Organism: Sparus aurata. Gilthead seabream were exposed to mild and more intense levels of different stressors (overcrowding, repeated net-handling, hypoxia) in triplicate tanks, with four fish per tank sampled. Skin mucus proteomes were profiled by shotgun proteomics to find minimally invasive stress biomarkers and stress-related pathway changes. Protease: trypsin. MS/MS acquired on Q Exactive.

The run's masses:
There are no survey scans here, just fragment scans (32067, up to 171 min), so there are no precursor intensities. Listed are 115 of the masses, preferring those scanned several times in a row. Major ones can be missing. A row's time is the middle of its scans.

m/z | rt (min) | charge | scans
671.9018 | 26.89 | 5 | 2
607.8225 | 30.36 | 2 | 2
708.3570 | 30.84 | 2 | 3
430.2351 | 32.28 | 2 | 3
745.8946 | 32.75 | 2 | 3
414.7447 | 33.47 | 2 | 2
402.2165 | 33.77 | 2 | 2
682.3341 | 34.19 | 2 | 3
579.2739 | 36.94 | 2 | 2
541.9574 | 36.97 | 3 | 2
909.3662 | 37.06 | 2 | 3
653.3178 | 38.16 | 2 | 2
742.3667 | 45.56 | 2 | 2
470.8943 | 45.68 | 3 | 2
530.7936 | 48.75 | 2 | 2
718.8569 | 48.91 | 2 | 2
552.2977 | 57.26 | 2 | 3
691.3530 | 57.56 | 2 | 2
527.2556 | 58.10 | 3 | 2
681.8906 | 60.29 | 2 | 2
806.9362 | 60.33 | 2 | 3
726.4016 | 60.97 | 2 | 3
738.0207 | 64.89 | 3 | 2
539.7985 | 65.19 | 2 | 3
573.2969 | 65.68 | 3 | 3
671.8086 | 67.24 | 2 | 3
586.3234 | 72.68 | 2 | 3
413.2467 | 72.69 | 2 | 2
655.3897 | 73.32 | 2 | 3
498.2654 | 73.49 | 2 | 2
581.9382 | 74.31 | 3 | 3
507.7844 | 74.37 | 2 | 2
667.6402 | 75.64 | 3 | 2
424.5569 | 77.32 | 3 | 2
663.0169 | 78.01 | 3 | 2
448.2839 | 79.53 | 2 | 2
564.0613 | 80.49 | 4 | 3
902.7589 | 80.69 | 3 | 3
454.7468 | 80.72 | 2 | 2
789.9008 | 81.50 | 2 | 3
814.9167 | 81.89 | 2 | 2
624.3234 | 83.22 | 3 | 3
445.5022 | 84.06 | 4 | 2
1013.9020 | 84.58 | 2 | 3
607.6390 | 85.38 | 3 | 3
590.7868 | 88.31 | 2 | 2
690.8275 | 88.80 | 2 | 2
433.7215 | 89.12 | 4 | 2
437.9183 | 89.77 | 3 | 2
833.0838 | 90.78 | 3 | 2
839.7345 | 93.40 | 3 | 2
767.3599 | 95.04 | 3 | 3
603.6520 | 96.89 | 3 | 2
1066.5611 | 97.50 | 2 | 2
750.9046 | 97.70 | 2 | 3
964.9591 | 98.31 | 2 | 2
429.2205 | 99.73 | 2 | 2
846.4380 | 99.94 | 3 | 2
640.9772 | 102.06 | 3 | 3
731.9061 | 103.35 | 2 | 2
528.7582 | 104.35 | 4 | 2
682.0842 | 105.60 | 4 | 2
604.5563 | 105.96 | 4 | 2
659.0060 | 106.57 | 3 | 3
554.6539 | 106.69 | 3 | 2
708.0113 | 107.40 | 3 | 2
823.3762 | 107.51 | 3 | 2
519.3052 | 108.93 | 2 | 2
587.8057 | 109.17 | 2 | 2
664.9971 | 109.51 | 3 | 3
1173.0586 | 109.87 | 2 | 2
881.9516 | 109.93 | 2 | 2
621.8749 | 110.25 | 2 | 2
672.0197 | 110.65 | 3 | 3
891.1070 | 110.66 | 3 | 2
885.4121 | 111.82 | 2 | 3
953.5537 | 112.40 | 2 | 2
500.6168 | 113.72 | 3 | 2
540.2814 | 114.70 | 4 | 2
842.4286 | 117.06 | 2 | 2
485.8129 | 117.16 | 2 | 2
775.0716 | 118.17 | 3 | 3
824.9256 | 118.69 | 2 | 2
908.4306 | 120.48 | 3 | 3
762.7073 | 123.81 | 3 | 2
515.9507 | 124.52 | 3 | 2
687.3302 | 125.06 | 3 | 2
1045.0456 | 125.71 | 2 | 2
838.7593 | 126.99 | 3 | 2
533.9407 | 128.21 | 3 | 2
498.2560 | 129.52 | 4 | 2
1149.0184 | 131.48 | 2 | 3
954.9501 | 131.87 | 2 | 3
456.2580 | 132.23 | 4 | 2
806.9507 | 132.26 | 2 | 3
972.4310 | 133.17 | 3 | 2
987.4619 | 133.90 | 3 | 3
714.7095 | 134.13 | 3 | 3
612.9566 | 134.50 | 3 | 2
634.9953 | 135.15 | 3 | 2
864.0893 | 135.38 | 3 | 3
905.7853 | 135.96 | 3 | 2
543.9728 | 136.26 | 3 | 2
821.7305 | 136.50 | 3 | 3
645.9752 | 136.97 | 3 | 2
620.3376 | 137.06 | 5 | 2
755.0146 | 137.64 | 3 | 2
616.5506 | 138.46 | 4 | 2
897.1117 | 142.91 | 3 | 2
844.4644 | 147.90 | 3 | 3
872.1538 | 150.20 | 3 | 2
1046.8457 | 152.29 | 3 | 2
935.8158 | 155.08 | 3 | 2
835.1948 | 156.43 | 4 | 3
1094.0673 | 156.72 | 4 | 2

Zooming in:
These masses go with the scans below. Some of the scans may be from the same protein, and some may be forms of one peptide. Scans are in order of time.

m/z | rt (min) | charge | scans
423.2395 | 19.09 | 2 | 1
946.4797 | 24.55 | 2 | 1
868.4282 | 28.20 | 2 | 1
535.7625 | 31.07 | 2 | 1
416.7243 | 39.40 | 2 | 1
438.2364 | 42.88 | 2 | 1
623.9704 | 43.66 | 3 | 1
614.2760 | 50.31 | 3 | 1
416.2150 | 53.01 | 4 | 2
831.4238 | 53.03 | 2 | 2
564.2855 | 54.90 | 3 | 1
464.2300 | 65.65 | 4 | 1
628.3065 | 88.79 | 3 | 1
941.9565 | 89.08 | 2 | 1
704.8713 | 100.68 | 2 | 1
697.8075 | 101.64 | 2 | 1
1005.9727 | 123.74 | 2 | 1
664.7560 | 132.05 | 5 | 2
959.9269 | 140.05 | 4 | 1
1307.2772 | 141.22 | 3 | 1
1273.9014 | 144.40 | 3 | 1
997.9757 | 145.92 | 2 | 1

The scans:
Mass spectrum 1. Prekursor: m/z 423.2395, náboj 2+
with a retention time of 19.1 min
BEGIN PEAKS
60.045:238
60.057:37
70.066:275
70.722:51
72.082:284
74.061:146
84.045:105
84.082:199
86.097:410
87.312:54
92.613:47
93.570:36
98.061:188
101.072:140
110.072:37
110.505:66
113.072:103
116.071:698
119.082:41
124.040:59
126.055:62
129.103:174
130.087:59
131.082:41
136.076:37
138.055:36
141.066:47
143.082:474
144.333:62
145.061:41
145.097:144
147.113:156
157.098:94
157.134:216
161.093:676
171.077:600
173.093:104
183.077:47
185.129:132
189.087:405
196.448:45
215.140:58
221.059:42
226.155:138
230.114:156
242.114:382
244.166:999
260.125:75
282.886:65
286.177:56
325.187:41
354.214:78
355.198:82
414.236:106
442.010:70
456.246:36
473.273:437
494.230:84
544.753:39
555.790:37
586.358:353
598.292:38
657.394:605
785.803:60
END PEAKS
Proposed peptide: STAITQPK, probability 0.99
From: Periplakin (PPL, A0A671V0I1)
Fragment matches: 147.11 y1 | 244.17 y2 | 473.27 y4 | 586.36 y5 | 657.39 y6 | 189.09 b2 | 260.13 b3 | 129.10 y1-H2O | 130.09 y1-NH3 | 226.16 y2-H2O | 354.21 y3-H2O | 171.08 b2-H2O | 242.11 b3-H2O | 355.20 b4-H2O | 456.25 b5-H2O | 60.05 a1 | 161.09 a2 | 414.24 p-H2O(2+) | 145.10 internal TA-CO | 157.13 internal AI-CO | 173.09 internal TA | 185.13 internal AI | 215.14 internal IT | 230.11 internal TQ | 286.18 internal TAI | 70.07 imm. P | 74.06 imm. T | 84.05 imm. Q-NH3 | 84.08 imm. K-NH3 | 86.10 imm. L/I | 101.07 imm. Q

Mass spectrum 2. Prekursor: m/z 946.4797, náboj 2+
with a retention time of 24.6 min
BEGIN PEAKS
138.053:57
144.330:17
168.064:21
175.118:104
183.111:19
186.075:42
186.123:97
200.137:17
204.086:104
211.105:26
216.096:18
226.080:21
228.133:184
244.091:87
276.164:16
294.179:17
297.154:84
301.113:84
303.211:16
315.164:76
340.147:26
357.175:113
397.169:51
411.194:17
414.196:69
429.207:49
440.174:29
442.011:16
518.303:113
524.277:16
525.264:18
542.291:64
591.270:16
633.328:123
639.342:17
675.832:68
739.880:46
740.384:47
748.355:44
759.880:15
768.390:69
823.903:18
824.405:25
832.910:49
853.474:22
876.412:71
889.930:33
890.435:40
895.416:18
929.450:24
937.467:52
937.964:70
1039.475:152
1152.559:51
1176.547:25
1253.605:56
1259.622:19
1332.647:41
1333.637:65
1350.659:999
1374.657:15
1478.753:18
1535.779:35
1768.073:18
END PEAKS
Proposed peptide: INEGKPTLYQDDTNKR, probability 0.99
From: Periplakin (PPL, A0A671V0I1)
Fragment matches: 175.12 y1 | 303.21 y2 | 518.30 y4 | 633.33 y5 | 748.36 y6 | 876.41 y7 | 1039.48 y8 | 1152.56 y9 | 1253.61 y10 | 1350.66 y11 | 675.83 y11(2+) | 1478.75 y12 | 739.88 y12(2+) | 1535.78 y13 | 768.39 y13(2+) | 832.91 y14(2+) | 889.93 y15(2+) | 228.13 b2 | 357.18 b3 | 414.20 b4 | 542.29 b5 | 639.34 b6 | 740.38 b7 | 853.47 b8 | 1259.62 b11 | 1374.66 b12 | 1332.65 y11-H2O | 1333.64 y11-NH3 | 759.88 y13-NH3(2+) | 823.90 y14-H2O(2+) | 824.41 y14-NH3(2+) | 211.11 b2-NH3 | 340.15 b3-NH3 | 397.17 b4-NH3 | 524.28 b5-H2O | 525.26 b5-NH3 | 200.14 a2 | 937.47 p-H2O(2+) | 937.96 p-NH3(2+) | 186.12 internal GK | 216.10 internal TN | 226.08 internal NE-H2O | 244.09 internal NE | 297.15 internal EGK-H2O | 301.11 internal NEG | 315.16 internal EGK | 429.21 internal NEGK | 890.44 y15(2+) 13C

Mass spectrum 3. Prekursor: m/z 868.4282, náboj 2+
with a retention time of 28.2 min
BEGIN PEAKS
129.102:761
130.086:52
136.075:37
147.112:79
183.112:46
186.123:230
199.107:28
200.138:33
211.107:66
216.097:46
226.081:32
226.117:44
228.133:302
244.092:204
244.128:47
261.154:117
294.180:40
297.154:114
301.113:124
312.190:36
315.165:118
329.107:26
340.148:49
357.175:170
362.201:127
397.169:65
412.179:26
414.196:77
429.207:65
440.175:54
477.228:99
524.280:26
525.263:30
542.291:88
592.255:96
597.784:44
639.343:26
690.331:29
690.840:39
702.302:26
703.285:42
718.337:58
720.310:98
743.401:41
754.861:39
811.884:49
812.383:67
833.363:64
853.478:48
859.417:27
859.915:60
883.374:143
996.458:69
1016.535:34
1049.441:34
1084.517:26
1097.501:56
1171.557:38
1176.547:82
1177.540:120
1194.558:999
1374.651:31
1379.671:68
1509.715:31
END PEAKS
Compared with scan 2, the neutral mass is about 156.10 Da lighter. Shared peaks include that scan's b2, b3, b4, b5, b6, b8 and b12. Moved by the same mass: scan 2's y2 to 147.11 (y1 here), y4 to 362.20 (y3 here), y5 to 477.23 (y4 here), y6 to 592.26 (y5 here), y7 to 720.31 (y6 here).
Proposed peptide: INEGKPTLYQDDTNK, probability 0.99
From: Periplakin (PPL, A0A671V0I1)
Fragment matches: 147.11 y1 | 261.15 y2 | 362.20 y3 | 477.23 y4 | 592.26 y5 | 720.31 y6 | 883.37 y7 | 996.46 y8 | 1097.50 y9 | 1194.56 y10 | 597.78 y10(2+) | 1379.67 y12 | 754.86 y13(2+) | 811.88 y14(2+) | 228.13 b2 | 357.18 b3 | 414.20 b4 | 542.29 b5 | 639.34 b6 | 853.48 b8 | 1016.54 b9 | 1374.65 b12 | 129.10 y1-H2O | 130.09 y1-NH3 | 244.13 y2-NH3 | 702.30 y6-H2O | 703.29 y6-NH3 | 1176.55 y10-H2O | 1177.54 y10-NH3 | 211.11 b2-NH3 | 340.15 b3-NH3 | 397.17 b4-NH3 | 524.28 b5-H2O | 525.26 b5-NH3 | 200.14 a2 | 859.42 p-H2O(2+) | 859.92 p-NH3(2+) | 186.12 internal GK | 199.11 internal PT | 216.10 internal TN | 226.08 internal NE-H2O | 244.09 internal NE | 294.18 internal PTL-H2O | 297.15 internal EGK-H2O | 301.11 internal NEG | 312.19 internal PTL | 315.17 internal EGK | 429.21 internal NEGK | 718.34 internal PTLYQD | 136.08 imm. Y | 812.38 y14(2+) 13C

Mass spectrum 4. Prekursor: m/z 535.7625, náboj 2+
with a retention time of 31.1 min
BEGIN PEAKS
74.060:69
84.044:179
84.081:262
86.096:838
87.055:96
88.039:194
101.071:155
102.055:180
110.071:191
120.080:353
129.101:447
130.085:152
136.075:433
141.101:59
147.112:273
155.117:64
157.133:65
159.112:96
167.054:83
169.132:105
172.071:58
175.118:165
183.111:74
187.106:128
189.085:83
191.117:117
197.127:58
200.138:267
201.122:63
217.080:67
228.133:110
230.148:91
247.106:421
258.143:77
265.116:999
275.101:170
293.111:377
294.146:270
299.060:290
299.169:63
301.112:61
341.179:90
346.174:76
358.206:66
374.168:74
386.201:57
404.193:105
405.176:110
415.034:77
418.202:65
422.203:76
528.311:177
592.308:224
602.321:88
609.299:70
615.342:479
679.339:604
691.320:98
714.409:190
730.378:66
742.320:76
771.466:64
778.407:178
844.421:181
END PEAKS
Proposed peptide: EYVSGLQM[+15.9949]K, probability 0.99
From: Periplakin (PPL, A0A671V0I1)
Fragment matches: 147.11 y1 | 294.15 y2 | 422.20 y3 | 592.31 y5 | 679.34 y6 | 778.41 y7 | 293.11 b2 | 129.10 y1-H2O | 130.09 y1-NH3 | 230.15 y2-CH4SO | 358.21 y3-CH4SO | 404.19 y3-H2O | 405.18 y3-NH3 | 528.31 y5-CH4SO | 615.34 y6-CH4SO | 714.41 y7-CH4SO | 275.10 b2-H2O | 374.17 b3-H2O | 102.06 a1 | 265.12 a2 | 159.11 internal VS-CO | 187.11 internal VS | 258.14 internal SGL | 299.17 internal GLQ | 386.20 internal SGLQ | 84.04 imm. E-H2O | 84.08 imm. K-NH3 | 86.10 imm. L/I | 101.07 imm. Q | 136.08 imm. Y

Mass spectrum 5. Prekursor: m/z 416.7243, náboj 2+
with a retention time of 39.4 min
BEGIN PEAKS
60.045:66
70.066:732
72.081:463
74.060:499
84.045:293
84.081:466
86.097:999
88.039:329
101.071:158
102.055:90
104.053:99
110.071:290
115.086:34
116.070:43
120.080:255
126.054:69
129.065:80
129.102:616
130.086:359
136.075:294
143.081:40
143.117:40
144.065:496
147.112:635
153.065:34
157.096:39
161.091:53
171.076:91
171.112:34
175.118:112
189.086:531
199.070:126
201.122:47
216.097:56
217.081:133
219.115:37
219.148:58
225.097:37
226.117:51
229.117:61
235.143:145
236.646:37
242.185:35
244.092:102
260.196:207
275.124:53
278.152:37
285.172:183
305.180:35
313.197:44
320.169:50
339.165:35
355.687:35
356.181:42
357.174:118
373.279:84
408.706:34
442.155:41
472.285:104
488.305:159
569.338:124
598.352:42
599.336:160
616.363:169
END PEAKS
Proposed peptide: DTQDLLK, probability 0.99
From: Periplakin (PPL, A0A671V0I1)
Fragment matches: 147.11 y1 | 260.20 y2 | 373.28 y3 | 488.31 y4 | 616.36 y5 | 217.08 b2 | 129.10 y1-H2O | 130.09 y1-NH3 | 242.19 y2-H2O | 598.35 y5-H2O | 599.34 y5-NH3 | 199.07 b2-H2O | 442.16 b4-H2O | 88.04 a1 | 189.09 a2 | 357.17 internal QDL | 74.06 imm. T | 84.05 imm. Q-NH3 | 84.08 imm. K-NH3 | 86.10 imm. L/I | 101.07 imm. Q

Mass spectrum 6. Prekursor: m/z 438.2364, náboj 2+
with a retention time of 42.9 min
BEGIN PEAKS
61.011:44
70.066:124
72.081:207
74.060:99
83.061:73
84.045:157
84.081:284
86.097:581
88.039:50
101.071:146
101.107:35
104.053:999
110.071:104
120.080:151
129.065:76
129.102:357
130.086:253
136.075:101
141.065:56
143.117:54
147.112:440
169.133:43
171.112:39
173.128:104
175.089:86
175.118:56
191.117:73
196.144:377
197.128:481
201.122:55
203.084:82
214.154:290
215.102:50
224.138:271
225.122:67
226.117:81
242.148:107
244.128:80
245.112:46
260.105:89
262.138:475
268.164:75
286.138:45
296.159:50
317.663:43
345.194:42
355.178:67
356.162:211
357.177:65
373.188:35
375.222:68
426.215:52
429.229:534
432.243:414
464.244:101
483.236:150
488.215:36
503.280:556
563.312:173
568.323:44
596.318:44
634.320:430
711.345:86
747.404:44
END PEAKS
Proposed peptide: QLMAGLDK, probability 0.99
From: Periplakin (PPL, A0A671V0I1)
Fragment matches: 147.11 y1 | 262.14 y2 | 375.22 y3 | 432.24 y4 | 503.28 y5 | 634.32 y6 | 317.66 y6(2+) | 747.40 y7 | 242.15 b2 | 373.19 b3 | 129.10 y1-H2O | 130.09 y1-NH3 | 244.13 y2-H2O | 245.11 y2-NH3 | 224.14 b2-H2O | 225.12 b2-NH3 | 355.18 b3-H2O | 356.16 b3-NH3 | 426.22 b4-H2O | 483.24 b5-H2O | 596.32 b6-H2O | 711.35 b7-H2O | 101.07 a1 | 214.15 a2 | 345.19 a3 | 429.23 p-H2O(2+) | 129.07 internal AG | 143.12 internal GL-CO | 171.11 internal GL | 175.09 internal MA-CO | 203.08 internal MA | 260.11 internal MAG | 286.14 internal GLD | 357.18 internal AGLD | 84.05 imm. Q-NH3 | 84.08 imm. K-NH3 | 86.10 imm. L/I | 88.04 imm. D | 101.11 imm. K | 104.05 imm. M

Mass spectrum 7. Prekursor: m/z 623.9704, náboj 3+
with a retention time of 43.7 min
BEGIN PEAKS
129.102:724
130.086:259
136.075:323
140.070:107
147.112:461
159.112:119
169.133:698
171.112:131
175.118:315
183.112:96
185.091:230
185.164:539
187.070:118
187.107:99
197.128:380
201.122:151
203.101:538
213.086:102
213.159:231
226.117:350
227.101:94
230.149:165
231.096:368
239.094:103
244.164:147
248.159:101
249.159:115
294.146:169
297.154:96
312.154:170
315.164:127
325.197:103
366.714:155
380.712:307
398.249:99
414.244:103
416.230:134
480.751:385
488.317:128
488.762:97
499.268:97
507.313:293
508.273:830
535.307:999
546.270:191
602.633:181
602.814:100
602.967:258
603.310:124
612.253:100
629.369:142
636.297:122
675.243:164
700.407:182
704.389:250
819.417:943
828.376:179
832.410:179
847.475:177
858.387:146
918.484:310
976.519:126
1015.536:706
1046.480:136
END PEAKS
Proposed peptide: RLQHPQAEMIEQDM[+15.9949]K, probability 0.99
From: Periplakin (PPL, A0A671V0I1)
Fragment matches: 147.11 y1 | 294.15 y2 | 398.25 b3 | 535.31 b4 | 380.71 b6(2+) | 416.23 b7(2+) | 480.75 b8(2+) | 546.27 b9(2+) | 602.81 b10(2+) | 129.10 y1-H2O | 130.09 y1-NH3 | 230.15 y2-CH4SO | 1046.48 y9-CH4SO | 507.31 a4 | 602.63 p-CH4SO(3+) | 602.97 p-CH4SO(3+) 13C

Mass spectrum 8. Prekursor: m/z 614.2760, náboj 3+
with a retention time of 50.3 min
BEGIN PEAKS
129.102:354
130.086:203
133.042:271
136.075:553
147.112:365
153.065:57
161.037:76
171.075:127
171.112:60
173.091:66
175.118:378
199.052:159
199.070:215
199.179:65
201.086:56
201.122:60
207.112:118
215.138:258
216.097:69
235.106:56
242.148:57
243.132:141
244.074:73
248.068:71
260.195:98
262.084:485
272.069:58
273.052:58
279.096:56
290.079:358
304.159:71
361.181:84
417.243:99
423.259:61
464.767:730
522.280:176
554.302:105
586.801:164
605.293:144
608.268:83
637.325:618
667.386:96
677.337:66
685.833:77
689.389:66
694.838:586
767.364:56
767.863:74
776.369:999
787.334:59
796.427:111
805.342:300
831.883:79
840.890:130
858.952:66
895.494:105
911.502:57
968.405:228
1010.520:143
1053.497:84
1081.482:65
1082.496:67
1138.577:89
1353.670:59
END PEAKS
Proposed peptide: C[+57.0215]EYDTEDGQILRGER, probability 0.99
From: Periplakin (PPL, A0A671V0I1)
Fragment matches: 175.12 y1 | 304.16 y2 | 361.18 y3 | 464.77 y8(2+) | 522.28 y9(2+) | 586.80 y10(2+) | 637.33 y11(2+) | 694.84 y12(2+) | 776.37 y13(2+) | 840.89 y14(2+) | 290.08 b2 | 911.50 y8-NH3 | 685.83 y12-H2O(2+) | 767.36 y13-H2O(2+) | 767.86 y13-NH3(2+) | 831.88 y14-H2O(2+) | 272.07 b2-H2O | 133.04 a1 | 262.08 a2 | 608.27 p-H2O(3+) | 242.15 internal QI | 279.10 internal YD | 136.08 imm. Y

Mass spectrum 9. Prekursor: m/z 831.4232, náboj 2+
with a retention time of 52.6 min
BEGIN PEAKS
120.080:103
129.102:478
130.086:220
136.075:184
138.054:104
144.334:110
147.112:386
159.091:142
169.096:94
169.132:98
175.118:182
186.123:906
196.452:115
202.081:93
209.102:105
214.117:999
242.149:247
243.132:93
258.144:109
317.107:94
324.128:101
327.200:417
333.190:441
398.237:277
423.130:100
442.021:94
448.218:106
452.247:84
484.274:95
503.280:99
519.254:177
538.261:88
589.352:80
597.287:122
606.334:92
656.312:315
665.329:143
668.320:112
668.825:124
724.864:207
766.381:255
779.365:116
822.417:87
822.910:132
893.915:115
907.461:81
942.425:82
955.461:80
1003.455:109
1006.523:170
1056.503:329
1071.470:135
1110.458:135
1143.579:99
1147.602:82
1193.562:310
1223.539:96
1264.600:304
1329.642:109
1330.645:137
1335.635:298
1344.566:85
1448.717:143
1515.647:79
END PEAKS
Proposed peptide: NVIAAHTEAVHADWK, probability 0.99
From: Periplakin (PPL, A0A671V0I1)
Fragment matches: 147.11 y1 | 333.19 y2 | 448.22 y3 | 519.25 y4 | 656.31 y5 | 955.46 y8 | 1056.50 y9 | 1193.56 y10 | 597.29 y10(2+) | 1264.60 y11 | 1335.64 y12 | 668.32 y12(2+) | 1448.72 y13 | 724.86 y13(2+) | 214.12 b2 | 327.20 b3 | 398.24 b4 | 606.33 b6 | 907.46 b9 | 1006.52 b10 | 1143.58 b11 | 1329.64 b13 | 665.33 b13(2+) | 129.10 y1-H2O | 130.09 y1-NH3 | 452.25 b5-NH3 | 186.12 a2 | 822.42 p-H2O(2+) | 822.91 p-NH3(2+) | 209.10 internal AH | 324.13 internal HAD | 159.09 imm. W | 668.83 y12(2+) 13C | 1330.65 b13 13C

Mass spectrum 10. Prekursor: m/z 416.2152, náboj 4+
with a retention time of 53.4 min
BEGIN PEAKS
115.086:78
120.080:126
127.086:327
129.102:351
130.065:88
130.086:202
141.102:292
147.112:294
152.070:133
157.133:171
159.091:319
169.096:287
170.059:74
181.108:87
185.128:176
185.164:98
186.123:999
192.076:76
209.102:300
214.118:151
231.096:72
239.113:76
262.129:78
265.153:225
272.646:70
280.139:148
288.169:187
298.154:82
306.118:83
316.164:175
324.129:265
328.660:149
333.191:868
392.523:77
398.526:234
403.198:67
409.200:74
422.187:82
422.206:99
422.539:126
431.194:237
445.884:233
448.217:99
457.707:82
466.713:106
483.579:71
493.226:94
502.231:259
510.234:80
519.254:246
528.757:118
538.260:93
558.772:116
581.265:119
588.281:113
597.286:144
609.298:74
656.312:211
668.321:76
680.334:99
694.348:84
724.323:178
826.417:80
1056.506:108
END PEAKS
The same neutral mass as scan 9, in a different charge state. The peaks in common include scan 9's y1, y2, y3, y4, y5, y9, y10(2+) and y12(2+).
Proposed peptide: NVIAAHTEAVHADWK, probability 0.99
From: Periplakin (PPL, A0A671V0I1)
Fragment matches: 147.11 y1 | 333.19 y2 | 448.22 y3 | 519.25 y4 | 656.31 y5 | 328.66 y5(2+) | 826.42 y7 | 1056.51 y9 | 528.76 y9(2+) | 597.29 y10(2+) | 398.53 y10(3+) | 422.21 y11(3+) | 668.32 y12(2+) | 445.88 y12(3+) | 483.58 y13(3+) | 214.12 b2 | 129.10 y1-H2O | 130.09 y1-NH3 | 316.16 y2-NH3 | 431.19 y3-NH3 | 502.23 y4-NH3 | 588.28 y10-H2O(2+) | 186.12 a2 | 157.13 internal IA-CO | 181.11 internal AH-CO | 185.13 internal IA | 209.10 internal AH | 231.10 internal TE | 239.11 internal HT | 280.14 internal AAH | 324.13 internal HAD | 159.09 imm. W | 422.54 y11(3+) 13C

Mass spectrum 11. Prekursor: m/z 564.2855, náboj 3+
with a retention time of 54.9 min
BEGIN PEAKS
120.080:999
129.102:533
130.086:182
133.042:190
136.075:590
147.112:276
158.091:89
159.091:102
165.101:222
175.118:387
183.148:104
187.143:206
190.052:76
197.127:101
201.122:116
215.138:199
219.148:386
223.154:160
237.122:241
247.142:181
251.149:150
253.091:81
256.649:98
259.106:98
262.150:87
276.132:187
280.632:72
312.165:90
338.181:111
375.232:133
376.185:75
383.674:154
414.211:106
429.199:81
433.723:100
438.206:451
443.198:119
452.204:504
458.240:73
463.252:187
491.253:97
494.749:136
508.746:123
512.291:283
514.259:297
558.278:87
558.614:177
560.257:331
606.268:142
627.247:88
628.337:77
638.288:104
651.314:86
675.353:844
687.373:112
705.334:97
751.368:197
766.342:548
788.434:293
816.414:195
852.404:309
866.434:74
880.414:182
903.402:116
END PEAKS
Proposed peptide: LREDHDHIYHLSR, probability 0.99
From: Periplakin (PPL, A0A671V0I1)
Fragment matches: 175.12 y1 | 262.15 y2 | 375.23 y3 | 512.29 y4 | 256.65 y4(2+) | 675.35 y5 | 338.18 y5(2+) | 788.43 y6 | 463.25 y7(2+) | 514.26 b4 | 651.31 b5 | 766.34 b6 | 383.67 b6(2+) | 903.40 b7 | 452.20 b7(2+) | 508.75 b8(2+) | 158.09 y1-NH3 | 638.29 y10-NH3(2+) | 443.20 b7-H2O(2+) | 558.28 p-H2O(3+) | 201.12 internal LS | 223.15 internal HI-CO | 251.15 internal HI | 253.09 internal DH | 414.21 internal HIY | 136.08 imm. Y

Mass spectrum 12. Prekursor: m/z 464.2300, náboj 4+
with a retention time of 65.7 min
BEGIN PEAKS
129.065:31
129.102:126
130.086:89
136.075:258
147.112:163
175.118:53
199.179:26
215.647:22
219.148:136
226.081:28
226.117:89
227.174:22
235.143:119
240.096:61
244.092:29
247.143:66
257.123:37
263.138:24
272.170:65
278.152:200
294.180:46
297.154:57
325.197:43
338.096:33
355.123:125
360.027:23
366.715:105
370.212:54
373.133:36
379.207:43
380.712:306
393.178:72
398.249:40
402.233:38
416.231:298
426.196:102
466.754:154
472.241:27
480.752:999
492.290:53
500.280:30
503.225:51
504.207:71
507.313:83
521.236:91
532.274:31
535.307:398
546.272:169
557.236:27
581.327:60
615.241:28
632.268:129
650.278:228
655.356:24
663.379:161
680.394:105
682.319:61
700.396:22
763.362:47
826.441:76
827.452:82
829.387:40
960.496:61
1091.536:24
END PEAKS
Against scan 7, this peptide measures about 16.00 Da lighter. Recurring here: that scan's b3, b4, b6(2+), b7(2+), b8(2+), b9(2+) and y1. Moved by the same mass: scan 7's y2 to 278.15.
Proposed peptide: RLQHPQAEMIEQDMK, probability 0.99
From: Periplakin (PPL, A0A671V0I1)
Fragment matches: 147.11 y1 | 278.15 y2 | 393.18 y3 | 521.24 y4 | 650.28 y5 | 763.36 y6 | 398.25 b3 | 535.31 b4 | 380.71 b6(2+) | 416.23 b7(2+) | 960.50 b8 | 480.75 b8(2+) | 1091.54 b9 | 546.27 b9(2+) | 129.10 y1-H2O | 130.09 y1-NH3 | 503.23 y4-H2O | 504.21 y4-NH3 | 632.27 y5-H2O | 472.24 b8-NH3(2+) | 507.31 a4 | 226.12 internal PQ | 244.09 internal QD | 297.15 internal PQA | 355.12 internal EQD-H2O | 373.13 internal EQD | 379.21 internal LQH | 426.20 internal PQAE | 557.24 internal PQAEM

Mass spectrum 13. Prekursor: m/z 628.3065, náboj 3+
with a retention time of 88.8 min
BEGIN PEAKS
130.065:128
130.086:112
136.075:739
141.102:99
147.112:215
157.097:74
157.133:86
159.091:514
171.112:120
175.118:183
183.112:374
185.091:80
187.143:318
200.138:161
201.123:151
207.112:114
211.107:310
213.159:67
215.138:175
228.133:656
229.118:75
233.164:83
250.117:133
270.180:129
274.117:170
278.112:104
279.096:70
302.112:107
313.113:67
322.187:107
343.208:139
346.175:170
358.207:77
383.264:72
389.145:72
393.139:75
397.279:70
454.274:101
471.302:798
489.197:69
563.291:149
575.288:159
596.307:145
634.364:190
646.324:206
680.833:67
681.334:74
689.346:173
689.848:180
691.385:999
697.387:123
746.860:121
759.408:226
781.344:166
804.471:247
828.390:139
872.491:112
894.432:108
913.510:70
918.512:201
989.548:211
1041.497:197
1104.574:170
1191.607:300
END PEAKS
Proposed peptide: LNYDWSDANLGYPARK, probability 0.99
From: Periplakin (PPL, A0A671V0I1)
Fragment matches: 147.11 y1 | 471.30 y4 | 634.36 y5 | 691.39 y6 | 804.47 y7 | 918.51 y8 | 989.55 y9 | 1104.57 y10 | 1191.61 y11 | 596.31 y11(2+) | 689.35 y12(2+) | 746.86 y13(2+) | 828.39 y14(2+) | 228.13 b2 | 130.09 y1-NH3 | 454.27 y4-NH3 | 680.83 y12-NH3(2+) | 211.11 b2-NH3 | 489.20 b4-NH3 | 200.14 a2 | 171.11 internal LG | 250.12 internal NY-CO | 274.12 internal WS | 278.11 internal NY | 279.10 internal YD | 302.11 internal DW | 389.15 internal DWS | 393.14 internal NYD | 136.08 imm. Y | 159.09 imm. W | 681.33 y12-NH3(2+) 13C | 689.85 y12(2+) 13C

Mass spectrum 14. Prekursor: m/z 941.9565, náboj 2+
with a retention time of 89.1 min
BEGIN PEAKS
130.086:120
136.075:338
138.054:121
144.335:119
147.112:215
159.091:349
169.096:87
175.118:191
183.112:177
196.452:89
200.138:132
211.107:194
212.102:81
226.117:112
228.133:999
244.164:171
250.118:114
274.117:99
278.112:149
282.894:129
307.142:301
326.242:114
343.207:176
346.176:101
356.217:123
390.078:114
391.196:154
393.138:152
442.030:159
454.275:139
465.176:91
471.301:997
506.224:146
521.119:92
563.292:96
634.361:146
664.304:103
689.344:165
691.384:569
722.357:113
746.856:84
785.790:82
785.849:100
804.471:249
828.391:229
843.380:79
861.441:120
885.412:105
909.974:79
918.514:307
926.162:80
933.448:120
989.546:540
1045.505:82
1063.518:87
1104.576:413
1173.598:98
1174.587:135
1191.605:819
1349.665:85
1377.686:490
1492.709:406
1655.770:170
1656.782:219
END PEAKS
The same neutral mass as scan 13, at another charge and at about the same time. Recurring here: scan 13's y7, y8, y9, y10, y11, y12(2+), y13(2+) and y14(2+).
Proposed peptide: LNYDWSDANLGYPARK, probability 0.99
From: Periplakin (PPL, A0A671V0I1)
Fragment matches: 147.11 y1 | 471.30 y4 | 634.36 y5 | 691.38 y6 | 804.47 y7 | 918.51 y8 | 989.55 y9 | 1104.58 y10 | 1191.61 y11 | 1377.69 y12 | 689.34 y12(2+) | 1492.71 y13 | 746.86 y13(2+) | 1655.77 y14 | 828.39 y14(2+) | 885.41 y15(2+) | 228.13 b2 | 391.20 b3 | 506.22 b4 | 130.09 y1-NH3 | 454.28 y4-NH3 | 1173.60 y11-H2O | 1174.59 y11-NH3 | 211.11 b2-NH3 | 200.14 a2 | 933.45 p-NH3(2+) | 169.10 internal PA | 250.12 internal NY-CO | 274.12 internal WS | 278.11 internal NY | 393.14 internal NYD | 465.18 internal YDW | 136.08 imm. Y | 159.09 imm. W | 1656.78 y14 13C

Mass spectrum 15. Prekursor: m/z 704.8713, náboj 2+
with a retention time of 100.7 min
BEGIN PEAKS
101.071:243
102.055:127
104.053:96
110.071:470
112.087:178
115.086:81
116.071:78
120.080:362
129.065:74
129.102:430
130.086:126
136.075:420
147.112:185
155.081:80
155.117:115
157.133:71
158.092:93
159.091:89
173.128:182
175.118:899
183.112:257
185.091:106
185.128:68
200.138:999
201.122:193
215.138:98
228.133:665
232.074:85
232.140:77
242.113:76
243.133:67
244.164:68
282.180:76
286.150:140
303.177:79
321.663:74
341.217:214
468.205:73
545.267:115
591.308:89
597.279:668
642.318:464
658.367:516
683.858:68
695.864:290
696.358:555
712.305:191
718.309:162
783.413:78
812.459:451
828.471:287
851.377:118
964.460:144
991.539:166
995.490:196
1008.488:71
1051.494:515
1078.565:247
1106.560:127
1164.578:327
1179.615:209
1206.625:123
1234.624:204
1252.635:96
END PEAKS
Proposed peptide: NLLSLRDYMQR, probability 0.99
From: Periplakin (PPL, A0A671V0I1)
Fragment matches: 175.12 y1 | 303.18 y2 | 597.28 y4 | 712.31 y5 | 591.31 y9(2+) | 228.13 b2 | 341.22 b3 | 812.46 b7 | 1106.56 b9 | 1234.62 b10 | 158.09 y1-NH3 | 286.15 y2-NH3 | 851.38 y6-NH3 | 964.46 y7-NH3 | 1051.49 y8-NH3 | 1164.58 y9-NH3 | 545.27 b9-NH3(2+) | 200.14 a2 | 1206.63 a10 | 695.86 p-H2O(2+) | 696.36 p-NH3(2+) | 173.13 internal LS-CO | 183.11 internal LS-H2O | 201.12 internal LS | 101.07 imm. Q | 104.05 imm. M | 112.09 imm. R-NH3 | 136.08 imm. Y
Likely interfering peptide: AC[+57.0215]TSYGIPC[+57.0215]ILR, 2+, precursor 705.85. Ions: 232.07 b2 | 658.37 y5 | 828.47 y7 | 991.54 y8 | 1078.57 y9 | 1179.62 y10

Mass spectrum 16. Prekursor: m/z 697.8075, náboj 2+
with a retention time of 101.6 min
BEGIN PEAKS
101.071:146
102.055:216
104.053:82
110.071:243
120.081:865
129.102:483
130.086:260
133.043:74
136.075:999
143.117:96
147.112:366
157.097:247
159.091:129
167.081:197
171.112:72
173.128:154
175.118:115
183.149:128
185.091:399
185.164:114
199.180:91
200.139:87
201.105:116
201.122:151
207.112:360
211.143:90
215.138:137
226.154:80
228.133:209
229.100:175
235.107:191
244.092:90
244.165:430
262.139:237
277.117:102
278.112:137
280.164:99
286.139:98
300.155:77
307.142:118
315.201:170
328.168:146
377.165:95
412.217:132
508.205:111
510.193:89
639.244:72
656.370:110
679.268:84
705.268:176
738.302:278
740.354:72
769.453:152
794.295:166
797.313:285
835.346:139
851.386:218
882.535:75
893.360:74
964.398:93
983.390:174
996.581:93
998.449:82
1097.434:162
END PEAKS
Proposed peptide: PSINWGTMMDDK, probability 0.99
From: Periplakin (PPL, A0A671V0I1)
Fragment matches: 147.11 y1 | 262.14 y2 | 377.17 y3 | 508.21 y4 | 639.24 y5 | 797.31 y7 | 983.39 y8 | 1097.43 y9 | 185.09 b2 | 412.22 b4 | 129.10 y1-H2O | 130.09 y1-NH3 | 167.08 b2-H2O | 280.16 b3-H2O | 157.10 a2 | 104.05 imm. M | 159.09 imm. W

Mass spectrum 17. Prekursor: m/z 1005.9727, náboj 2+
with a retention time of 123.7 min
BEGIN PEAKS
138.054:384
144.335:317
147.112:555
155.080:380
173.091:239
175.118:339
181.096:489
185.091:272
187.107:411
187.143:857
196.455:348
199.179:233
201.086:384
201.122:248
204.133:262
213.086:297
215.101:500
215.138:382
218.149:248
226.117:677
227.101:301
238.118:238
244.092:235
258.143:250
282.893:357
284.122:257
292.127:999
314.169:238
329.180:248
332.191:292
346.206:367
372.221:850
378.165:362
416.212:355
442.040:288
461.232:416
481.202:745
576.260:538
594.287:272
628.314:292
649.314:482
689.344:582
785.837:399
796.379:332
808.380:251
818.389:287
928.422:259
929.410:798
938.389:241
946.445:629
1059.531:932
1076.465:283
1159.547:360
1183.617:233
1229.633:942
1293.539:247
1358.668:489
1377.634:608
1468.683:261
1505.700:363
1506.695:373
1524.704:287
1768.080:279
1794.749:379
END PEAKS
Proposed peptide: DVYQM[+15.9949]EGLIQELDDQAK, probability 0.99
From: Periplakin (PPL, A0A671V0I1)
Fragment matches: 147.11 y1 | 218.15 y2 | 346.21 y3 | 461.23 y4 | 576.26 y5 | 689.34 y6 | 818.39 y7 | 946.45 y8 | 1059.53 y9 | 1229.63 y11 | 1358.67 y12 | 1505.70 y13 | 215.10 b2 | 378.17 b3 | 201.12 y2-NH3 | 329.18 y3-NH3 | 928.42 y8-H2O | 929.41 y8-NH3 | 808.38 y14-H2O(2+) | 187.11 a2 | 1506.70 y13 13C

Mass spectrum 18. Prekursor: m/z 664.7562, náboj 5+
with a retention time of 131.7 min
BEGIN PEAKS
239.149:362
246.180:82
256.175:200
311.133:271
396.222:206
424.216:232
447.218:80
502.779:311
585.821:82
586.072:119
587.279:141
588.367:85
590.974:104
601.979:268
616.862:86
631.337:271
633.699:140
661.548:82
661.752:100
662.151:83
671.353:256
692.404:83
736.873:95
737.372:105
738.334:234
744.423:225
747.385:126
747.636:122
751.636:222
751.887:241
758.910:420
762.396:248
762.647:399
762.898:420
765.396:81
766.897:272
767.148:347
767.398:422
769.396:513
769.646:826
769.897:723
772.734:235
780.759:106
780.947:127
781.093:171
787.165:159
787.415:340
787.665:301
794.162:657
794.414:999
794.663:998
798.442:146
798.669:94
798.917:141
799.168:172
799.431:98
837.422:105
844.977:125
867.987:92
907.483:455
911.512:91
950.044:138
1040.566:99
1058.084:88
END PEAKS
Proposed peptide: VRPPLEQSRPLQDSADRLQEMREIASAVK, probability 0.90
From: Periplakin (PPL, A0A671V0I1)
Fragment matches: 246.18 y2 | 588.37 y6 | 502.78 y9(2+) | 601.98 y16(3+) | 256.18 b2 | 692.40 b6 | 758.91 b13(2+) | 772.73 b20(3+) | 239.15 b2-NH3

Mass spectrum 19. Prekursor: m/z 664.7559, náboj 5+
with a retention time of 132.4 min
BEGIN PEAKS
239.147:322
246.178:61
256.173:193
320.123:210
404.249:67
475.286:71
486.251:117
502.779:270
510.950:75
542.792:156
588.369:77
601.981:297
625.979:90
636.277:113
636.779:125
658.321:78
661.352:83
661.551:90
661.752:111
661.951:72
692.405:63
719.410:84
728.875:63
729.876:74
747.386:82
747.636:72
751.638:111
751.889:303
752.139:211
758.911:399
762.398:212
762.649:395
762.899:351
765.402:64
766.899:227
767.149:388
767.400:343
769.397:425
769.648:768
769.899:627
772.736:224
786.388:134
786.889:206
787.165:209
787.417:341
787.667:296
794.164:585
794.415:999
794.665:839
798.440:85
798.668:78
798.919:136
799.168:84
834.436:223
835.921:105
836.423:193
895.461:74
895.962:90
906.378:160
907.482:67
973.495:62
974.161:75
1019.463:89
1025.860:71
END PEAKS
Same precursor as scan 18. The peaks in common include that scan's b2, b6, b13(2+), b20(3+), y2, y6, y9(2+) and y16(3+).
Proposed peptide: VRPPLEQSRPLQDSADRLQEMREIASAVK, probability 0.90
From: Periplakin (PPL, A0A671V0I1)
Fragment matches: 246.18 y2 | 404.25 y4 | 475.29 y5 | 588.37 y6 | 502.78 y9(2+) | 510.95 y13(3+) | 601.98 y16(3+) | 256.17 b2 | 692.41 b6 | 758.91 b13(2+) | 895.46 b16(2+) | 772.74 b20(3+) | 239.15 b2-NH3 | 661.35 p-NH3(5+) | 661.55 p-NH3(5+) 13C | 661.75 p-NH3(5+) 13C2 | 661.95 p-NH3(5+) 13C3 | 895.96 b16(2+) 13C

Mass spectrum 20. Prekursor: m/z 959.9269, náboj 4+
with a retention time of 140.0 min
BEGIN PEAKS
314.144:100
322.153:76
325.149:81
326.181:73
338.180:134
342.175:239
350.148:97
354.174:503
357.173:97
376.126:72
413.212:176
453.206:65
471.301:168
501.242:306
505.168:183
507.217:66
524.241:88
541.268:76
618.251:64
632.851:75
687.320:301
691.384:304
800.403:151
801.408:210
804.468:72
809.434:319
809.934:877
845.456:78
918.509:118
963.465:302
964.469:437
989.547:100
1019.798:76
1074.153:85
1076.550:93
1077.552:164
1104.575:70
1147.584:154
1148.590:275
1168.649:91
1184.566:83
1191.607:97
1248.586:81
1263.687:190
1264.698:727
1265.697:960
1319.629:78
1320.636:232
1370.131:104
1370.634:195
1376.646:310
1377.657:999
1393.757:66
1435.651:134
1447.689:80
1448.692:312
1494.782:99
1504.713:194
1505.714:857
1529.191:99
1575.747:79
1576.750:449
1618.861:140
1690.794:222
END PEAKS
Against scan 14, the neutral mass is about 1953.78 Da heavier. The peaks in common include that scan's y4, y6, y7, y8, y9, y10 and y11.
Proposed peptide: C[+57.0215]TNELYWMDQQAEERLNYDWSDANLGYPARK, probability 0.90
From: Periplakin (PPL, A0A671V0I1)
Fragment matches: 471.30 y4 | 691.38 y6 | 804.47 y7 | 918.51 y8 | 989.55 y9 | 1104.58 y10 | 1191.61 y11 | 1184.57 y20(2+) | 1248.59 y21(2+) | 1370.13 y23(2+) | 1435.65 y24(2+) | 376.13 b3 | 505.17 b4 | 618.25 b5 | 1370.63 y23(2+) 13C

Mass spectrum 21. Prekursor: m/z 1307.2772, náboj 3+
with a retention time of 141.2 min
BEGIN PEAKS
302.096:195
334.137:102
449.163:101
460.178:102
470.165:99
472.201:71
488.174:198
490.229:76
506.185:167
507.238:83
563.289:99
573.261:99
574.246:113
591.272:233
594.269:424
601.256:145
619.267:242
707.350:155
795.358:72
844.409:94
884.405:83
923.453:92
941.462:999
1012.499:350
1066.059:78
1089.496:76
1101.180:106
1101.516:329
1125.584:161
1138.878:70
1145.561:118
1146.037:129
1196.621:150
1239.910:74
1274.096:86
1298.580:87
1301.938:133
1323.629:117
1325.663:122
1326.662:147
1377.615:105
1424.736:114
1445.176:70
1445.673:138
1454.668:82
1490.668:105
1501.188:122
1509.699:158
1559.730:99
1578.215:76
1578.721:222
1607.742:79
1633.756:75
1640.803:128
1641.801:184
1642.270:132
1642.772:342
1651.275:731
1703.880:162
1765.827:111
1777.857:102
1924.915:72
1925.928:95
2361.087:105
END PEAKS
Proposed peptide: GFGEDLPSVENEVEEHNIFHSEVEALAPHISTSGDK, probability 0.98
From: Periplakin (PPL, A0A671V0I1)
Fragment matches: 507.24 y5 | 594.27 y6 | 707.35 y7 | 844.41 y8 | 941.46 y9 | 1012.50 y10 | 1125.58 y11 | 563.29 y11(2+) | 1196.62 y12 | 1325.66 y13 | 1424.74 y14 | 1640.80 y16 | 1777.86 y17 | 1924.92 y18 | 1274.10 y23(2+) | 1323.63 y24(2+) | 1445.18 y26(2+) | 1509.70 y27(2+) | 1651.28 y30(2+) | 506.19 b5 | 619.27 b6 | 1454.67 b26(2+) | 923.45 y9-H2O | 1501.19 y27-NH3(2+) | 1642.27 y30-H2O(2+) | 1642.77 y30-NH3(2+) | 488.17 b5-H2O | 601.26 b6-H2O | 884.41 b9-H2O | 591.27 a6 | 302.10 internal GED | 334.14 internal FGE | 449.16 internal FGED | 472.20 internal VENE | 1326.66 y13 13C | 1445.67 y26(2+) 13C | 1641.80 y16 13C | 1925.93 y18 13C

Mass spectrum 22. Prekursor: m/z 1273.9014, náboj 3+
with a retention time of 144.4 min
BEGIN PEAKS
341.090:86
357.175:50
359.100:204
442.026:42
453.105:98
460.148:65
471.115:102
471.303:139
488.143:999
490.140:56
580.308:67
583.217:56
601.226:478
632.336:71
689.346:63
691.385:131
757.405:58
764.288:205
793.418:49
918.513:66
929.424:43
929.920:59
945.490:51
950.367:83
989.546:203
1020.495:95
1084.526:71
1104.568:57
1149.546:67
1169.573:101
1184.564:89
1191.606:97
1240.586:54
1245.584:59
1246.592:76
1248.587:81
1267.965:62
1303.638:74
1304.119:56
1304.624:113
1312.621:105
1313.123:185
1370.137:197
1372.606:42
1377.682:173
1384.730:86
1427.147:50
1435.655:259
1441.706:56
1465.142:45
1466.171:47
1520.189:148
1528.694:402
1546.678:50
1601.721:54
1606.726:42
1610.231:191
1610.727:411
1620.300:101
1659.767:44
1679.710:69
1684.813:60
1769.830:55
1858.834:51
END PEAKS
Compared with scan 20, this peptide measures about 17.00 Da lighter. The peaks in common include that scan's y8, y9, y10, y11, y20(2+), y21(2+), y23(2+) and y24(2+).
Proposed peptide: C[+39.9949]TNELYWMDQQAEERLNYDWSDANLGYPARK, probability 0.70
From: Periplakin (PPL, A0A671V0I1), if the peptide is right
Fragment matches: 471.30 y4 | 691.39 y6 | 918.51 y8 | 989.55 y9 | 1104.57 y10 | 1191.61 y11 | 1377.68 y12 | 689.35 y12(2+) | 1769.83 y15 | 1084.53 y18(2+) | 1184.56 y20(2+) | 1248.59 y21(2+) | 1312.62 y22(2+) | 1370.14 y23(2+) | 1435.66 y24(2+) | 1528.69 y25(2+) | 1610.23 y26(2+) | 359.10 b3 | 488.14 b4 | 601.23 b5 | 764.29 b6 | 950.37 b7 | 1304.12 y22-NH3(2+) | 1427.15 y24-NH3(2+) | 1520.19 y25-NH3(2+) | 1601.72 y26-NH3(2+) | 341.09 b3-H2O | 471.12 b4-NH3 | 583.22 b5-H2O | 460.15 a4 | 357.18 internal NEL | 1304.62 y22-NH3(2+) 13C | 1313.12 y22(2+) 13C | 1610.73 y26(2+) 13C

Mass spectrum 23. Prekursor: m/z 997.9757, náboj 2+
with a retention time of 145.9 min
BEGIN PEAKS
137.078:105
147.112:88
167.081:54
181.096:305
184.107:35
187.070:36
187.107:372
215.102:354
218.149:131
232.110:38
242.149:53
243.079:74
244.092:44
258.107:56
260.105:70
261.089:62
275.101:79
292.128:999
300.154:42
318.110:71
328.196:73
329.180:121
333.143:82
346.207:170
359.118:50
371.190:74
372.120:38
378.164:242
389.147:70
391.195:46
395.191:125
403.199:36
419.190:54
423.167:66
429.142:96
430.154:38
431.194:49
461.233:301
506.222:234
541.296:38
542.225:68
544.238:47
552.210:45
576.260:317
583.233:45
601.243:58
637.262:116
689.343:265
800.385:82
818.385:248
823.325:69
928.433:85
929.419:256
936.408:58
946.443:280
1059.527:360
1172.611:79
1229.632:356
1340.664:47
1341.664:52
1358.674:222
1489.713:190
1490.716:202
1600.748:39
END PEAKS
Relative to scan 17, the neutral mass is about 15.99 Da lighter. Recurring here: that scan's y4, y5, y6, y7, y8, y9, y11 and y12. Moved by the same mass: scan 17's y13 to 1489.71.
Proposed peptide: DVYQMEGLIQELDDQAK, probability 0.99
From: Periplakin (PPL, A0A671V0I1)
Fragment matches: 147.11 y1 | 218.15 y2 | 346.21 y3 | 461.23 y4 | 576.26 y5 | 689.34 y6 | 818.39 y7 | 946.44 y8 | 1059.53 y9 | 1172.61 y10 | 1229.63 y11 | 1358.67 y12 | 1489.71 y13 | 215.10 b2 | 378.16 b3 | 506.22 b4 | 637.26 b5 | 823.33 b7 | 936.41 b8 | 328.20 y3-H2O | 329.18 y3-NH3 | 928.43 y8-H2O | 929.42 y8-NH3 | 1340.66 y12-H2O | 1600.75 y14-NH3 | 187.11 a2 | 187.07 internal EG | 232.11 internal QM-CO | 242.15 internal IQ | 243.08 internal ME-H2O | 244.09 internal DQ | 258.11 internal QE | 260.11 internal QM | 261.09 internal ME | 292.13 internal YQ | 300.15 internal EGL | 318.11 internal MEG | 359.12 internal DDQ | 371.19 internal IQE | 389.15 internal QME | 391.20 internal VYQ | 423.17 internal YQM | 430.15 internal DDQA | 431.19 internal MEGL | 552.21 internal YQME | 1341.66 y12-H2O 13C | 1490.72 y13 13C

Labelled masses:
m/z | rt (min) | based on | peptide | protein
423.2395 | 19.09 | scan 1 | STAITQPK | PPL
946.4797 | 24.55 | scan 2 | INEGKPTLYQDDTNKR | PPL
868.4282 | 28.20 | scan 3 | INEGKPTLYQDDTNK | PPL
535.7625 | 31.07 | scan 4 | EYVSGLQM[+15.9949]K | PPL
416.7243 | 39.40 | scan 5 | DTQDLLK | PPL
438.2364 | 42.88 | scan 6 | QLMAGLDK | PPL
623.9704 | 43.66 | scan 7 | RLQHPQAEMIEQDM[+15.9949]K | PPL
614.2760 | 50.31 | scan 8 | C[+57.0215]EYDTEDGQILRGER | PPL
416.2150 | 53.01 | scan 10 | NVIAAHTEAVHADWK | PPL
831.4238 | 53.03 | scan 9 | NVIAAHTEAVHADWK | PPL
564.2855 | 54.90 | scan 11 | LREDHDHIYHLSR | PPL
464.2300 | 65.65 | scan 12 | RLQHPQAEMIEQDMK | PPL
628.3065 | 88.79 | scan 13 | LNYDWSDANLGYPARK | PPL
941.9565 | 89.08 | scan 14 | LNYDWSDANLGYPARK | PPL
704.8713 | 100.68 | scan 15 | NLLSLRDYMQR | PPL
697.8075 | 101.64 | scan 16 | PSINWGTMMDDK | PPL
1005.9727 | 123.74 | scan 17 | DVYQM[+15.9949]EGLIQELDDQAK | PPL
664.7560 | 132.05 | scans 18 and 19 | VRPPLEQSRPLQDSADRLQEMREIASAVK | PPL
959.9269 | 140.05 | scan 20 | C[+57.0215]TNELYWMDQQAEERLNYDWSDANLGYPARK | PPL
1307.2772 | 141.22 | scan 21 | GFGEDLPSVENEVEEHNIFHSEVEALAPHISTSGDK | PPL
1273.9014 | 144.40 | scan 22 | C[+39.9949]TNELYWMDQQAEERLNYDWSDANLGYPARK (uncertain) | PPL, if the peptide is right
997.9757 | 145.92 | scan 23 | DVYQMEGLIQELDDQAK | PPL

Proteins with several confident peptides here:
- Scans 1, 2, 3, 4, 5, 6, 7, 8, 9, 10, 11, 12, 13, 14, 15, 16, 17, 18, 19, 20, 21 and 23: 17 peptides of Periplakin (PPL, A0A671V0I1). These scans cover residues 8-15, 55-70, 90-104, 113-125, 130-141, 149-193, 207-248, 285-299, 327-333, 349-365, 404-418, 506-513 and 529-557 of its 1758 residues. Scan 22 may belong here too.